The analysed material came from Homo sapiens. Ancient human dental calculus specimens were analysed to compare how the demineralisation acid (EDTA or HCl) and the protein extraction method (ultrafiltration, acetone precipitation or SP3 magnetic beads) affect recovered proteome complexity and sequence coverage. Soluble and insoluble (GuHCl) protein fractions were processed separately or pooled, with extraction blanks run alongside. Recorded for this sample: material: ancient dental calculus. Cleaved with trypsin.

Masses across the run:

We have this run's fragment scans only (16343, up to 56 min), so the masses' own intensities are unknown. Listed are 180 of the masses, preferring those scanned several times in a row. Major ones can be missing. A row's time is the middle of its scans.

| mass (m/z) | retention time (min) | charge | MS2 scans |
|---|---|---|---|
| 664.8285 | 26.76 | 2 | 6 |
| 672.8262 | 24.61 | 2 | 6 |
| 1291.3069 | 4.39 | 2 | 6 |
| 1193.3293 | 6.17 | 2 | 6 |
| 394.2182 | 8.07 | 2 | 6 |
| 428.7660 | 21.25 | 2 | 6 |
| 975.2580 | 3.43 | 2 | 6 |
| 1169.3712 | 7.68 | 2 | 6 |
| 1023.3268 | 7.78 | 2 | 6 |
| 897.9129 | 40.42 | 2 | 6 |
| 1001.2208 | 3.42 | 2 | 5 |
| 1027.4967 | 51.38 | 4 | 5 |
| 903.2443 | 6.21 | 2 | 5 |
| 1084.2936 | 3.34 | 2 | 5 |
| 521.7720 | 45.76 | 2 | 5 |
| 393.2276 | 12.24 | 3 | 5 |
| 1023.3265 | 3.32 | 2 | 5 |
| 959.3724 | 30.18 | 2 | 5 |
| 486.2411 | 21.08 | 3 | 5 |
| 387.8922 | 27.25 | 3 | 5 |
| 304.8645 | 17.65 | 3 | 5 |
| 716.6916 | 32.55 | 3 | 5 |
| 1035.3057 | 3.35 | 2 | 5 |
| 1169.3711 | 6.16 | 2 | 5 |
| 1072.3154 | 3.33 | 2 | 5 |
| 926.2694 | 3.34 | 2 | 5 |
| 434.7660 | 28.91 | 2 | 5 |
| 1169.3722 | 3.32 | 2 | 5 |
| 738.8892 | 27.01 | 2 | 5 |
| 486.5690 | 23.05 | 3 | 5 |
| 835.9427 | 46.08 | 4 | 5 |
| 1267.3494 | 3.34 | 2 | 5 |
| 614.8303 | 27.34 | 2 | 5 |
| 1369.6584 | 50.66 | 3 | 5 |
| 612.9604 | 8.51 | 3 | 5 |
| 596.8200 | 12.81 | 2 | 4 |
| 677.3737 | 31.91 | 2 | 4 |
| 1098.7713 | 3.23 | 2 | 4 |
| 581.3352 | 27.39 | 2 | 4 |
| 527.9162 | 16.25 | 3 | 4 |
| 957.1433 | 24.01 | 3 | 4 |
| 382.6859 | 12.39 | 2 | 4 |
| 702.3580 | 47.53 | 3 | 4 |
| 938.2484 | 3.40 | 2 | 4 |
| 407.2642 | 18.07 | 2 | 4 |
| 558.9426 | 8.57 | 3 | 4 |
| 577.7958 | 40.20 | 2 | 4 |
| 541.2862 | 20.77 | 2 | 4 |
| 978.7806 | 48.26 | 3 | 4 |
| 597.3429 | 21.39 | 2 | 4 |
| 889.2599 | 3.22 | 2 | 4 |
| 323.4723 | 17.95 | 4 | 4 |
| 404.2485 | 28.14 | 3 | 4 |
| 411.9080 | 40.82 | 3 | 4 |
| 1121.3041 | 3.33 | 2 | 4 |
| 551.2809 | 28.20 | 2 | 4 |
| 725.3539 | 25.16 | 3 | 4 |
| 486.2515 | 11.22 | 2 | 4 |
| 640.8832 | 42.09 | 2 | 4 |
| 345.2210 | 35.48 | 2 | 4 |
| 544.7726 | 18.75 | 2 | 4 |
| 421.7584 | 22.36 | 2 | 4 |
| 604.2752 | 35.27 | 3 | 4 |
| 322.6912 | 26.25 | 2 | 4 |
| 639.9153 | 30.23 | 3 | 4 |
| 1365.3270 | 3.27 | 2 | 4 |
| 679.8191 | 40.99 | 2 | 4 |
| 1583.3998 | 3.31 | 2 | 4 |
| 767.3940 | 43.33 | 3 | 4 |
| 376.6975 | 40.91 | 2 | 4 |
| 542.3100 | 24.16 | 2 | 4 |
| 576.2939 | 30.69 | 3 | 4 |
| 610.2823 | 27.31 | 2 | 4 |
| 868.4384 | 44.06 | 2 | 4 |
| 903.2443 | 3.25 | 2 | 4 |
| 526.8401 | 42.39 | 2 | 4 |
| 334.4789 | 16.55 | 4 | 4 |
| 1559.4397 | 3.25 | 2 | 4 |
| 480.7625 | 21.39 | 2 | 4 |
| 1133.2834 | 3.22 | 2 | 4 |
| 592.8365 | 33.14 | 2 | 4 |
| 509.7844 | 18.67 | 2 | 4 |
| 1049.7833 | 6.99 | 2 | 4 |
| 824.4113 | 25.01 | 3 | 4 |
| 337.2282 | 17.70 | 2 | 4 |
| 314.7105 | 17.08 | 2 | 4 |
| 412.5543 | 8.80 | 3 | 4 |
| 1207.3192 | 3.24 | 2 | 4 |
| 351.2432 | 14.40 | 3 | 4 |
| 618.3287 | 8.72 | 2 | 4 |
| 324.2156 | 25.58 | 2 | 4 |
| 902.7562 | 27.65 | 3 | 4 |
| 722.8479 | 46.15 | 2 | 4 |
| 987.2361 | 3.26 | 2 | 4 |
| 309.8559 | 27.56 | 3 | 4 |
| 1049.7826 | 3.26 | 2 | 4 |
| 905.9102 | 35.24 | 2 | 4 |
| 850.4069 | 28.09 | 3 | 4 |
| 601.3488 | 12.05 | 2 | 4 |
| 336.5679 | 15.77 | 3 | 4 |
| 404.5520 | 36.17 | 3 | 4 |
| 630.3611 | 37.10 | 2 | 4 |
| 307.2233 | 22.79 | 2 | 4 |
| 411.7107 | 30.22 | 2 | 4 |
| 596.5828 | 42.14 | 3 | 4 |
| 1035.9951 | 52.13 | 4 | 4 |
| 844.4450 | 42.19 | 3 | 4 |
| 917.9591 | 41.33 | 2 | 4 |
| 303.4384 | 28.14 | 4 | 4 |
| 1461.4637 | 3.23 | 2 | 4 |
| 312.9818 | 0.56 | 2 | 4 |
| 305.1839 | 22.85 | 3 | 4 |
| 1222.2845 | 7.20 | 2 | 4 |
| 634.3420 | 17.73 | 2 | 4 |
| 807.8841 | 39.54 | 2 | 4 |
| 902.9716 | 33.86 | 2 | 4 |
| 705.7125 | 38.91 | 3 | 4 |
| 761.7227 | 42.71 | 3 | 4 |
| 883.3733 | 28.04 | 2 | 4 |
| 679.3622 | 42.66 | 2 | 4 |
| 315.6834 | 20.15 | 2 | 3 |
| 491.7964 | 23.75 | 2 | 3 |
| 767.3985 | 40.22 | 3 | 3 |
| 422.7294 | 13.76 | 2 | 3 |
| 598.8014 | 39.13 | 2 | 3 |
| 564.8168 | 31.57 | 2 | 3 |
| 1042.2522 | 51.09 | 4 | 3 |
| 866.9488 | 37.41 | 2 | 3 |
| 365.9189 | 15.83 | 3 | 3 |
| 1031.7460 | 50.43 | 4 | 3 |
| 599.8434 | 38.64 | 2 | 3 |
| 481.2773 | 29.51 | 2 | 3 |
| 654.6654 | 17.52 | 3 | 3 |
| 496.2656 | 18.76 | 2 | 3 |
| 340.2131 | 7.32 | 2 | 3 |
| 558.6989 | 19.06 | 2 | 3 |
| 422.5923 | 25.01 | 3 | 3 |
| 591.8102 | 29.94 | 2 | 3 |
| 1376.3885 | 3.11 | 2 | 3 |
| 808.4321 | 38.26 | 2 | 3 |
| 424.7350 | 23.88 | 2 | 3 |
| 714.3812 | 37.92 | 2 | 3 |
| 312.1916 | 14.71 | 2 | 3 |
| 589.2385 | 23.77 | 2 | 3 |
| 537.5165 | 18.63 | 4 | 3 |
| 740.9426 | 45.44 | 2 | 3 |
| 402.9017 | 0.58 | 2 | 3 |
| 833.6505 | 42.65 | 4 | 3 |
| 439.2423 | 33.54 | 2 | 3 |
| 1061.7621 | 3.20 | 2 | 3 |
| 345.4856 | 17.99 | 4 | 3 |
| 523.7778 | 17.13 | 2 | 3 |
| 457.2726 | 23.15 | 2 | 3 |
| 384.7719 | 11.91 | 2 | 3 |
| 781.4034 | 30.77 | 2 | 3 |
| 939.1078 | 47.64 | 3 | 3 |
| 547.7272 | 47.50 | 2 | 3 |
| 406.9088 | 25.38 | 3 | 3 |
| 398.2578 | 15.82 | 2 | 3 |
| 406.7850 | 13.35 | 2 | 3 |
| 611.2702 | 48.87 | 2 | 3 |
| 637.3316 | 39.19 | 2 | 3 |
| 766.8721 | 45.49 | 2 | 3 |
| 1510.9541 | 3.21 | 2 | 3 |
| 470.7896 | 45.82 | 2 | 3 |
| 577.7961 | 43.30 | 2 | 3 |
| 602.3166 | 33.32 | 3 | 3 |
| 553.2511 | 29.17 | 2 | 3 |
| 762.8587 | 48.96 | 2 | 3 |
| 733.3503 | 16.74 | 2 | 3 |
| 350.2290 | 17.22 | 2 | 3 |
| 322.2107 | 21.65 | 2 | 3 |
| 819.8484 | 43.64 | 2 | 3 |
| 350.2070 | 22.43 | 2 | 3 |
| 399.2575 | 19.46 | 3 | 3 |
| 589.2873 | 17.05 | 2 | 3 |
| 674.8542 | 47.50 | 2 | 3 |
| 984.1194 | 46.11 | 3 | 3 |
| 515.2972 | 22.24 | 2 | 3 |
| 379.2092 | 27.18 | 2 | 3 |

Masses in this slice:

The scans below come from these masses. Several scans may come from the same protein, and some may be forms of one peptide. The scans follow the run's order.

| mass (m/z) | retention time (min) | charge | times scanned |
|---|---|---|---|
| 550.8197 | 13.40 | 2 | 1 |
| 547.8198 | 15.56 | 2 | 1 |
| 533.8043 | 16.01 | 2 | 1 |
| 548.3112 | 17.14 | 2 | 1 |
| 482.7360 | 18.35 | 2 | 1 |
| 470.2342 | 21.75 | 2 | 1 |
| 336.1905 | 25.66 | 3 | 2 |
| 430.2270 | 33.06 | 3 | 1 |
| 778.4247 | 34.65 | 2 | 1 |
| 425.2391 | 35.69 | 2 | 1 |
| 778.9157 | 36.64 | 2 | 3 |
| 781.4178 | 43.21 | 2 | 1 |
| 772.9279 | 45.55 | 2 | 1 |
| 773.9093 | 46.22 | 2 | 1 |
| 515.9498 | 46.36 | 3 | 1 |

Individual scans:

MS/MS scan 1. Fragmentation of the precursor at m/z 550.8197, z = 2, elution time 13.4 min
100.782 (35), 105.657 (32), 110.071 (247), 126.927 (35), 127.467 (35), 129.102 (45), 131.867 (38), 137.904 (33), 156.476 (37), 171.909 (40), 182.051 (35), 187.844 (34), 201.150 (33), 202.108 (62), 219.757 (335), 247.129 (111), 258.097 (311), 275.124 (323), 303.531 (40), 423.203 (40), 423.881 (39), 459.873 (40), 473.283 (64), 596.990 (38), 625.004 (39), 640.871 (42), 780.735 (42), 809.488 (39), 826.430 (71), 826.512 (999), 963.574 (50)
Annotation:
y7 826.512
y8 963.574
b2 275.124
y7-NH3 809.488
y8-H2O 2+ 473.283
a2 247.129
immonium H 110.071
Leading candidate: HHAELLKPR - strong
Source protein: Prickle-like protein 1 (PRICKLE1, Q96MT3)

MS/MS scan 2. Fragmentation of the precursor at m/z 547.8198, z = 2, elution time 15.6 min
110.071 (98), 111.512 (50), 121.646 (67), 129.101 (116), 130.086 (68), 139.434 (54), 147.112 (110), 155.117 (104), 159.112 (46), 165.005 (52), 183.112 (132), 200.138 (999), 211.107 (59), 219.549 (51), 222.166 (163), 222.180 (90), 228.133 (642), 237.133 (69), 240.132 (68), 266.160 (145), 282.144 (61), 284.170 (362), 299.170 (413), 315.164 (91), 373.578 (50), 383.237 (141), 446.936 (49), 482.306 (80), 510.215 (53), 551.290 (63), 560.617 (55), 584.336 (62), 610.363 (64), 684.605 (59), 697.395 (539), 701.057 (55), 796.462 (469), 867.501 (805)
Annotation:
y1 147.112
y2 284.170
y3 383.237
y4 482.306
y5 610.363
y6 697.395
y7 796.462
y8 867.501
b2 228.133
b3 299.170
y1-H2O 129.101
y1-NH3 130.086
y2-H2O 266.160
b2-NH3 211.107
b3-NH3 282.144
a2 200.138
int VH 237.133
int VSQ 315.164
immonium H 110.071
Leading candidate: NLAVSQVVHK - very strong
Source protein: Alpha-1-antichymotrypsin (SERPINA3, P01011)

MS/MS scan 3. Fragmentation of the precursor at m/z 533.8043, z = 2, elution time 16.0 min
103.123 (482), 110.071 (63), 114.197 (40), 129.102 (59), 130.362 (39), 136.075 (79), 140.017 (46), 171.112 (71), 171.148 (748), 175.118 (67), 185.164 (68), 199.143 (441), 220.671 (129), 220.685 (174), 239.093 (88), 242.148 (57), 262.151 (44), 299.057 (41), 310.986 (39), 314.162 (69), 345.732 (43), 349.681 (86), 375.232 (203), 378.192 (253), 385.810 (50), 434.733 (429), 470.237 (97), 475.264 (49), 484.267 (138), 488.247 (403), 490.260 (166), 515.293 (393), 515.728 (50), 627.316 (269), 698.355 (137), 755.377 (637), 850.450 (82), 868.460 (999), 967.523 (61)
Annotation:
y1 175.118
y2 262.151
y3 375.232
y4 490.260
y5 627.316
y5 2+ 314.162
y6 698.355
y6 2+ 349.681
y7 755.377
y7 2+ 378.192
y8 868.460
y8 2+ 434.733
y9 967.523
y9 2+ 484.267
b2 199.143
y8-H2O 850.450
y9-H2O 2+ 475.264
a2 171.148
int LG 171.112
int LGA 242.148
immonium H 110.071
Leading candidate: VVLGAHN[Deamidated]LSR - very strong
Source protein: Neutrophil elastase (ELANE, P08246)

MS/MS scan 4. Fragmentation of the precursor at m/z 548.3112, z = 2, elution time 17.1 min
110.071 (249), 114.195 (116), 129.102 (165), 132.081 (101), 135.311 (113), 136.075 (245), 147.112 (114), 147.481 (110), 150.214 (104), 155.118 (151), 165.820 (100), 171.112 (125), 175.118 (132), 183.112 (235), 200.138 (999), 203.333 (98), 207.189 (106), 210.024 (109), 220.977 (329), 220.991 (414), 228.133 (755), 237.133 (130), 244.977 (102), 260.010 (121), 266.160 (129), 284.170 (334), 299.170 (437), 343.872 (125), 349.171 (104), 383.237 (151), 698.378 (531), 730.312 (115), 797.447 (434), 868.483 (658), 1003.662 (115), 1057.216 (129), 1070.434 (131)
Against scan 2, this peptide measures about 0.98 Da heavier. Shared peaks include that scan's b2, b3, y1, y2 and y3. Shifted by that mass: that scan's y6 to 698.378, y7 to 797.447, y8 to 868.483.
Annotation:
y1 147.112
y2 284.170
y3 383.237
y6 698.378
y7 797.447
y8 868.483
b2 228.133
b3 299.170
y1-H2O 129.102
y2-H2O 266.160
a2 200.138
int AV 171.112
int VH 237.133
immonium H 110.071
Leading candidate: NLAVSQ[Deamidated]VVHK - strong
Source protein: Alpha-1-antichymotrypsin (SERPINA3, P01011)

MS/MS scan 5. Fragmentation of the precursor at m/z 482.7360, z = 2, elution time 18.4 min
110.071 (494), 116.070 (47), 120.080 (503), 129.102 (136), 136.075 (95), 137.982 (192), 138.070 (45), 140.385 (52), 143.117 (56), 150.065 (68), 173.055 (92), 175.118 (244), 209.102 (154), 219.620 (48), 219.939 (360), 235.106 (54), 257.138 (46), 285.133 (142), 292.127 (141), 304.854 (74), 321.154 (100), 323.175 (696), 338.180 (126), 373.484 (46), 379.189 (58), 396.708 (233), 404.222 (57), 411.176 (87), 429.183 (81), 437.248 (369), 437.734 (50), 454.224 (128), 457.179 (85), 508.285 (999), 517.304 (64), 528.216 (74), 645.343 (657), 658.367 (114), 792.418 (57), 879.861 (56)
Annotation:
y1 175.118
y2 338.180
y3 437.248
y4 508.285
y5 645.343
y5 2+ 323.175
y6 792.418
y6 2+ 396.708
y7 2+ 454.224
b2 173.055
b4 457.179
b5 528.216
y2-NH3 321.154
a3 292.127
a4 429.183
int HA 209.102
int FH-CO 257.138
int FH 285.133
immonium H 110.071
immonium F 120.080
immonium Y 136.075
Leading candidate: GN[Deamidated]FHAVYR - very strong
Source protein: Protein S100-A8 (S100A8, P05109)

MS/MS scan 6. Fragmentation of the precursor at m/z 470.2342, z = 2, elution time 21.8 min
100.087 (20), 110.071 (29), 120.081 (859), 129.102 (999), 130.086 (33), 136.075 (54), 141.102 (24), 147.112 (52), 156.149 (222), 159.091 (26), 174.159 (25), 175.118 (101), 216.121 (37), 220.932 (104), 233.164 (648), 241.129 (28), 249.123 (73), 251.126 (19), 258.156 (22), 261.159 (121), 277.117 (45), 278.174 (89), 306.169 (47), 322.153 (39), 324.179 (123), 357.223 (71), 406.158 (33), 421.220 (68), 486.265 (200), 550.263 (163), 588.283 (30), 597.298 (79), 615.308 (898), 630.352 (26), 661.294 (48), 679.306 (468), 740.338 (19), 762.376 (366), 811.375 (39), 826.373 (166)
Annotation:
y1 175.118
y2 322.153
y3 421.220
y4 550.263
y5 679.306
y6 826.373
b2 261.159
y2-CH4SO 258.156
y3-CH4SO 357.223
y4-CH4SO 486.265
y5-CH4SO 615.308
y5-H2O 661.294
y6-CH4SO 762.376
a2 233.164
int FE-CO 249.123
int FE 277.117
int FEQ[Deamidated] 406.158
immonium F 120.081
Leading candidate: LFEQ[Deamidated]VM[Oxidation]R - very strong
Source protein: Myeloperoxidase (MPO, P05164)

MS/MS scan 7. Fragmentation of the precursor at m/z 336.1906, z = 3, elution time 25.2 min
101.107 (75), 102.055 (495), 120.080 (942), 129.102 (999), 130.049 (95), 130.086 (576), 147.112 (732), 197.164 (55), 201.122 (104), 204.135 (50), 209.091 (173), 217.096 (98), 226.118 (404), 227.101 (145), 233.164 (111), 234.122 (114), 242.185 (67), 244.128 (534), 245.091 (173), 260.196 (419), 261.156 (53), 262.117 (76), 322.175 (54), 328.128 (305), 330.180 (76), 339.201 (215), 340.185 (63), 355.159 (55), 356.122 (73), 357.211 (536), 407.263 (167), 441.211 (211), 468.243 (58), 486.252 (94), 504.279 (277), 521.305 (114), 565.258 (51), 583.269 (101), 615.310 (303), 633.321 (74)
Annotation:
y1 147.112
y2 260.196
y3 407.263
y3 2+ 204.135
y4 521.305
y4 2+ 261.156
b2 244.128
b3 357.211
b4 486.252
y1-H2O 129.102
y1-NH3 130.086
y2-H2O 242.185
y4-NH3 504.279
y5-NH3 633.321
b2-H2O 226.118
b2-NH3 227.101
b3-H2O 339.201
b3-NH3 340.185
b4-H2O 468.243
b5-NH3 583.269
a1 101.107
int NF-CO 234.122
int NF 262.117
immonium F 120.080
Leading candidate: KDLQ[Deamidated]NFLK - very strong
Source protein: Protein S100-A9 (S100A9, P06702)

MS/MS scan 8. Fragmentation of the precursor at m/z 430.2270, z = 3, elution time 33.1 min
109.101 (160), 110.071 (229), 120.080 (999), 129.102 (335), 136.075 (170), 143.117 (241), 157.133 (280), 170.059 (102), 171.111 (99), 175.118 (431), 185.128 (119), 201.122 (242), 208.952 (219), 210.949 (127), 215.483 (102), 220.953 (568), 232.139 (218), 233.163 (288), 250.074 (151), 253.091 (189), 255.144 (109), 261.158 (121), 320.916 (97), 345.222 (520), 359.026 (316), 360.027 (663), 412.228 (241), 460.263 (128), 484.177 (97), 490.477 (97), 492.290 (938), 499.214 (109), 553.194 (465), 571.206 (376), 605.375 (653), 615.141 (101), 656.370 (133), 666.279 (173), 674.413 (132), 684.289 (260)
Annotation:
y1 175.118
y2 232.139
y3 345.222
y4 492.290
y5 605.375
b2 253.091
b5 484.177
b6 571.206
b7 684.289
b6-H2O 553.194
b7-H2O 666.279
int LG-CO 143.117
int LG 171.111
int SI 201.122
int LF-CO 233.163
int LF 261.158
immonium H 110.071
immonium F 120.080
Leading candidate: HN[Deamidated]SSGSILFLGR - very strong
Source protein: Leukocyte elastase inhibitor (SERPINB1, P30740)

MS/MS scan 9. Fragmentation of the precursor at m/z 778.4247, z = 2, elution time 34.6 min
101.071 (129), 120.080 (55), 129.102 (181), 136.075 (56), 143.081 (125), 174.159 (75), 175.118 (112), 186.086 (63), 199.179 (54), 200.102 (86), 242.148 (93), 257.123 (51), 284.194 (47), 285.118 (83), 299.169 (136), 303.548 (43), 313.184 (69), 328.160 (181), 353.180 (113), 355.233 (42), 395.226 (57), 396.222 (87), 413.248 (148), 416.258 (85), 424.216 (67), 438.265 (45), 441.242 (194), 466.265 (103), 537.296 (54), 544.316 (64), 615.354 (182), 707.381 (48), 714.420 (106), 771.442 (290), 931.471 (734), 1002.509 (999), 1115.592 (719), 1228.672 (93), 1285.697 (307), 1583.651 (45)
Annotation:
y1 175.118
y4 416.258
y5 544.316
y6 615.354
y7 714.420
y8 771.442
y9 931.471
y10 1002.509
y11 1115.592
y12 1228.672
y13 1285.697
y14 2+ 707.381
b2 143.081
b4 328.160
b5 441.242
b5-NH3 424.216
b6-NH3 537.296
a5 413.248
int QG 186.086
int AQ 200.102
int GAL 242.148
int AQG 257.123
int GLL 284.194
int QGL 299.169
int GLLA 355.233
immonium Q 101.071
Leading candidate: AAQGLLAC[Carbamidomethyl]GVAQGALR - very strong
Source protein: Peptidoglycan recognition protein 1 (PGLYRP1, O75594)

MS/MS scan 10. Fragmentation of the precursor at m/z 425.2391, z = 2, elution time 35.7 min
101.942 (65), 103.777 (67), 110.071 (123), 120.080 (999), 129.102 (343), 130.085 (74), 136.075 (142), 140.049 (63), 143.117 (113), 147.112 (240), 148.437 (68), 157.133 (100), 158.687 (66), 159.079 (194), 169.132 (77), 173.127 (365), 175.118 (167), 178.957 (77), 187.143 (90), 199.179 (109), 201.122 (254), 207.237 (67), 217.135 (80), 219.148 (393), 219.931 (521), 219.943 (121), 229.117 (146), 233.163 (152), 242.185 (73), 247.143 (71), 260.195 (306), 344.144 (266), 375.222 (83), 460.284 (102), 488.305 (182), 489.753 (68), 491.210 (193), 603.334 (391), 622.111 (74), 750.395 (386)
Annotation:
y1 147.112
y2 260.195
y3 375.222
y4 488.305
y5 603.334
y6 750.395
b2 247.143
y1-H2O 129.102
y1-NH3 130.085
y2-H2O 242.185
a2 219.148
int DI-CO 201.122
int DI 229.117
int DIN[Deamidated] 344.144
int FDIN[Deamidated] 491.210
immonium F 120.080
Leading candidate: VFDIN[Deamidated]LK - very strong
Source protein: Myeloid cell nuclear differentiation antigen (MNDA, P41218)

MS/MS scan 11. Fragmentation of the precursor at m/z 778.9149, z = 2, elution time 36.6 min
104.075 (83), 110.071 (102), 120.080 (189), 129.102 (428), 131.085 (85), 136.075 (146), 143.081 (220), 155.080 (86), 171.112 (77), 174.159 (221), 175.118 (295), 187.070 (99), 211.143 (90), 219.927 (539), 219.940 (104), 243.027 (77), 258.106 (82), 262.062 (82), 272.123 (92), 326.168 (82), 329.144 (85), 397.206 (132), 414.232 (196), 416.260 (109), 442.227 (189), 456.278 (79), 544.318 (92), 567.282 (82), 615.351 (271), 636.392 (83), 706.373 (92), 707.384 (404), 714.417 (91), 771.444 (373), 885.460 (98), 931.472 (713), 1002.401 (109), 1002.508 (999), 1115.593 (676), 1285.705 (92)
Against scan 9, this peptide measures about 0.98 Da heavier. Recurring here: that scan's y5, y6, y7, y8, y9, y10, y11 and y13. Moved by the same mass: scan 9's b4 to 329.144, b5 to 442.227.
Annotation:
y1 175.118
y4 416.260
y5 544.318
y6 615.351
y7 714.417
y8 771.444
y9 931.472
y10 1002.508
y11 1115.593
y13 1285.705
b2 143.081
b3 272.123
b4 329.144
b5 442.227
a5 414.232
int GL 171.112
int Q[Deamidated]G 187.070
int AQ[Deamidated]G 258.106
Leading candidate: AAQ[Deamidated]GLLAC[Carbamidomethyl]GVAQGALR - strong
Source protein: Peptidoglycan recognition protein 1 (PGLYRP1, O75594)

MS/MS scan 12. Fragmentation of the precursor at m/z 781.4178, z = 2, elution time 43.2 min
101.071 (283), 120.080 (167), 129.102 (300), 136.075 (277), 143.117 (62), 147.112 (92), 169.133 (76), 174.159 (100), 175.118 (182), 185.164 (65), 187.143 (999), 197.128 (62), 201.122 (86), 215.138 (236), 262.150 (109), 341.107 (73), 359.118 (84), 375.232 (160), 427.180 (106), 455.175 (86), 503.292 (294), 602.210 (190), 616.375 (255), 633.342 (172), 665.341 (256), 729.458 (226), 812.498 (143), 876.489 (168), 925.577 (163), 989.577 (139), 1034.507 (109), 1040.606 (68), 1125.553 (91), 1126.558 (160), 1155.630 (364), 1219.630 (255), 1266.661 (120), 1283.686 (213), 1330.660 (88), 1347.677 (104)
Annotation:
y1 147.112
y8 876.489
y9 989.577
y11 1219.630
y1-H2O 129.102
b13-H2O 1283.686
Leading candidate: LASADDIGTLICKNK - moderate
Source protein: Nucleosome-remodeling factor subunit BPTF (BPTF, Q12830), if the peptide is right

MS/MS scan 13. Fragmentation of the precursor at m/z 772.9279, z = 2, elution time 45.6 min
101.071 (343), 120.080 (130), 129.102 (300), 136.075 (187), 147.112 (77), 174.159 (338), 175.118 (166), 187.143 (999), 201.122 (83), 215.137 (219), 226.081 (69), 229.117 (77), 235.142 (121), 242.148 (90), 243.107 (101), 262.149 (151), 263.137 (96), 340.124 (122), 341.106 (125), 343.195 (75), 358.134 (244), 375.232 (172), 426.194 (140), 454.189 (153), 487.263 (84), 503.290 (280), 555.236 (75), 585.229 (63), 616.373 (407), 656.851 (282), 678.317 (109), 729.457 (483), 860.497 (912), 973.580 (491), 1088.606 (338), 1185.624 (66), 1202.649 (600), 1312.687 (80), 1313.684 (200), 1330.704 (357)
Annotation:
y1 175.118
y2 262.149
y3 375.232
y4 503.290
y5 616.373
y6 729.457
y7 860.497
y8 973.580
y9 1088.606
y10 1202.649
y11 1330.704
b2 215.137
b3 343.195
y10-NH3 1185.624
y11-H2O 1312.687
y11-NH3 1313.684
y11-H2O 2+ 656.851
b5-NH3 555.236
a2 187.143
int LS 201.122
int DI 229.117
int IQ 242.148
int QN 243.107
int QND 358.134
immonium Q 101.071
Leading candidate: TIQNDIMLLQLSR - very strong
Source protein: Cathepsin G (CTSG, P08311)

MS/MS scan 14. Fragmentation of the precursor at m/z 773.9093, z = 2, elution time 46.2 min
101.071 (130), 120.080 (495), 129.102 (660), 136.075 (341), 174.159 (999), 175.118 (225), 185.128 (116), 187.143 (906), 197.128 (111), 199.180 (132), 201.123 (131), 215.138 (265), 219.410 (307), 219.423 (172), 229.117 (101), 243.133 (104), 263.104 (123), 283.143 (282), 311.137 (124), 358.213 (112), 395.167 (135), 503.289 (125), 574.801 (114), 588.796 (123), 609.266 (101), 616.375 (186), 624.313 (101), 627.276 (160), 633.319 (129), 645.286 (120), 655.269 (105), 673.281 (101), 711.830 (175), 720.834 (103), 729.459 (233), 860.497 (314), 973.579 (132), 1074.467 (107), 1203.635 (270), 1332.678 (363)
Relative to scan 13, this peptide measures about 1.96 Da heavier. Recurring here: that scan's b2, y1, y4, y5, y6, y7 and y8. Moved by the same mass: scan 13's y11 to 1332.678.
Annotation:
y1 175.118
y4 503.289
y5 616.375
y6 729.459
y7 860.497
y8 973.579
y10 1203.635
y11 1332.678
b2 215.138
b2-H2O 197.128
a2 187.143
int IML 358.213
immonium Q 101.071
Leading candidate: TIQ[Deamidated]N[Deamidated]DIMLLQLSR - very strong
Source protein: Cathepsin G (CTSG, P08311)

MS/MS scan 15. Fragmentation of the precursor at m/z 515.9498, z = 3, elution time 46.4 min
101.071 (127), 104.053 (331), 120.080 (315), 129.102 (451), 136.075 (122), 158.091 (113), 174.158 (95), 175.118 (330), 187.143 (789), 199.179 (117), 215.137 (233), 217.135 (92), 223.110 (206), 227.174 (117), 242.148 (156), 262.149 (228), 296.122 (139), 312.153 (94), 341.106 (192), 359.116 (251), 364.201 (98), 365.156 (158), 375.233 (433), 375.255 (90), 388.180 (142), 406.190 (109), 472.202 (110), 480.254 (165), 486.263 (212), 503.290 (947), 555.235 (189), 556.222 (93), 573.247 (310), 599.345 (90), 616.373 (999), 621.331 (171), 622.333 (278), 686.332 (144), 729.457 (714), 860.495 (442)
Against scan 14, this peptide measures about 0.98 Da lighter. Recurring here: that scan's b2, y1, y4, y5, y6 and y7.
Annotation:
y1 175.118
y2 262.149
y3 375.233
y4 503.290
y5 616.373
y6 729.457
y7 860.495
b2 215.137
b5 573.247
b6 686.332
y1-NH3 158.091
y4-NH3 486.263
y5-NH3 599.345
b5-H2O 555.235
b5-NH3 556.222
a2 187.143
int LL-CO 199.179
int LL 227.174
int LQ 242.148
int Q[Deamidated]ND 359.116
int IQ[Deamidated]ND 472.202
immonium Q 101.071
immonium M 104.053
Leading candidate: TIQ[Deamidated]NDIMLLQLSR - weak; or TIQN[Deamidated]DIMLLQLSR - weak
The doubt is over which residue is modified.
Source protein: Cathepsin G (CTSG, P08311)

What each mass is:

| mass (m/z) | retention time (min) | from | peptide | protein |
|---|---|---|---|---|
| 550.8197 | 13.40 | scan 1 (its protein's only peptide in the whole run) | HHAELLKPR | PRICKLE1 (rests on one peptide) |
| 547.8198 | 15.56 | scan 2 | NLAVSQVVHK | SERPINA3 |
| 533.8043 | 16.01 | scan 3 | VVLGAHN[Deamidated]LSR | ELANE |
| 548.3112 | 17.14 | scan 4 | NLAVSQ[Deamidated]VVHK | SERPINA3 |
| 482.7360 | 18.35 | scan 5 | GN[Deamidated]FHAVYR | S100A8 |
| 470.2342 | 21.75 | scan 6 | LFEQ[Deamidated]VM[Oxidation]R | MPO |
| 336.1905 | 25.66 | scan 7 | KDLQ[Deamidated]NFLK | S100A9 |
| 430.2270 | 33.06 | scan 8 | HN[Deamidated]SSGSILFLGR | SERPINB1 |
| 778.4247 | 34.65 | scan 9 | AAQGLLAC[Carbamidomethyl]GVAQGALR | PGLYRP1 |
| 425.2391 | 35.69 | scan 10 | VFDIN[Deamidated]LK | MNDA |
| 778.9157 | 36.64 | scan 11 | AAQ[Deamidated]GLLAC[Carbamidomethyl]GVAQGALR | PGLYRP1 |
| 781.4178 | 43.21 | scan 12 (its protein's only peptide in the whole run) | LASADDIGTLICKNK (uncertain) | BPTF, if the peptide is right (rests on one peptide) |
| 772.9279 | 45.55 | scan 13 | TIQNDIMLLQLSR | CTSG |
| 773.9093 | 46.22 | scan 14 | TIQ[Deamidated]N[Deamidated]DIMLLQLSR | CTSG |
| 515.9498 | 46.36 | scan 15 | TIQ[Deamidated]NDIMLLQLSR (site uncertain) | CTSG |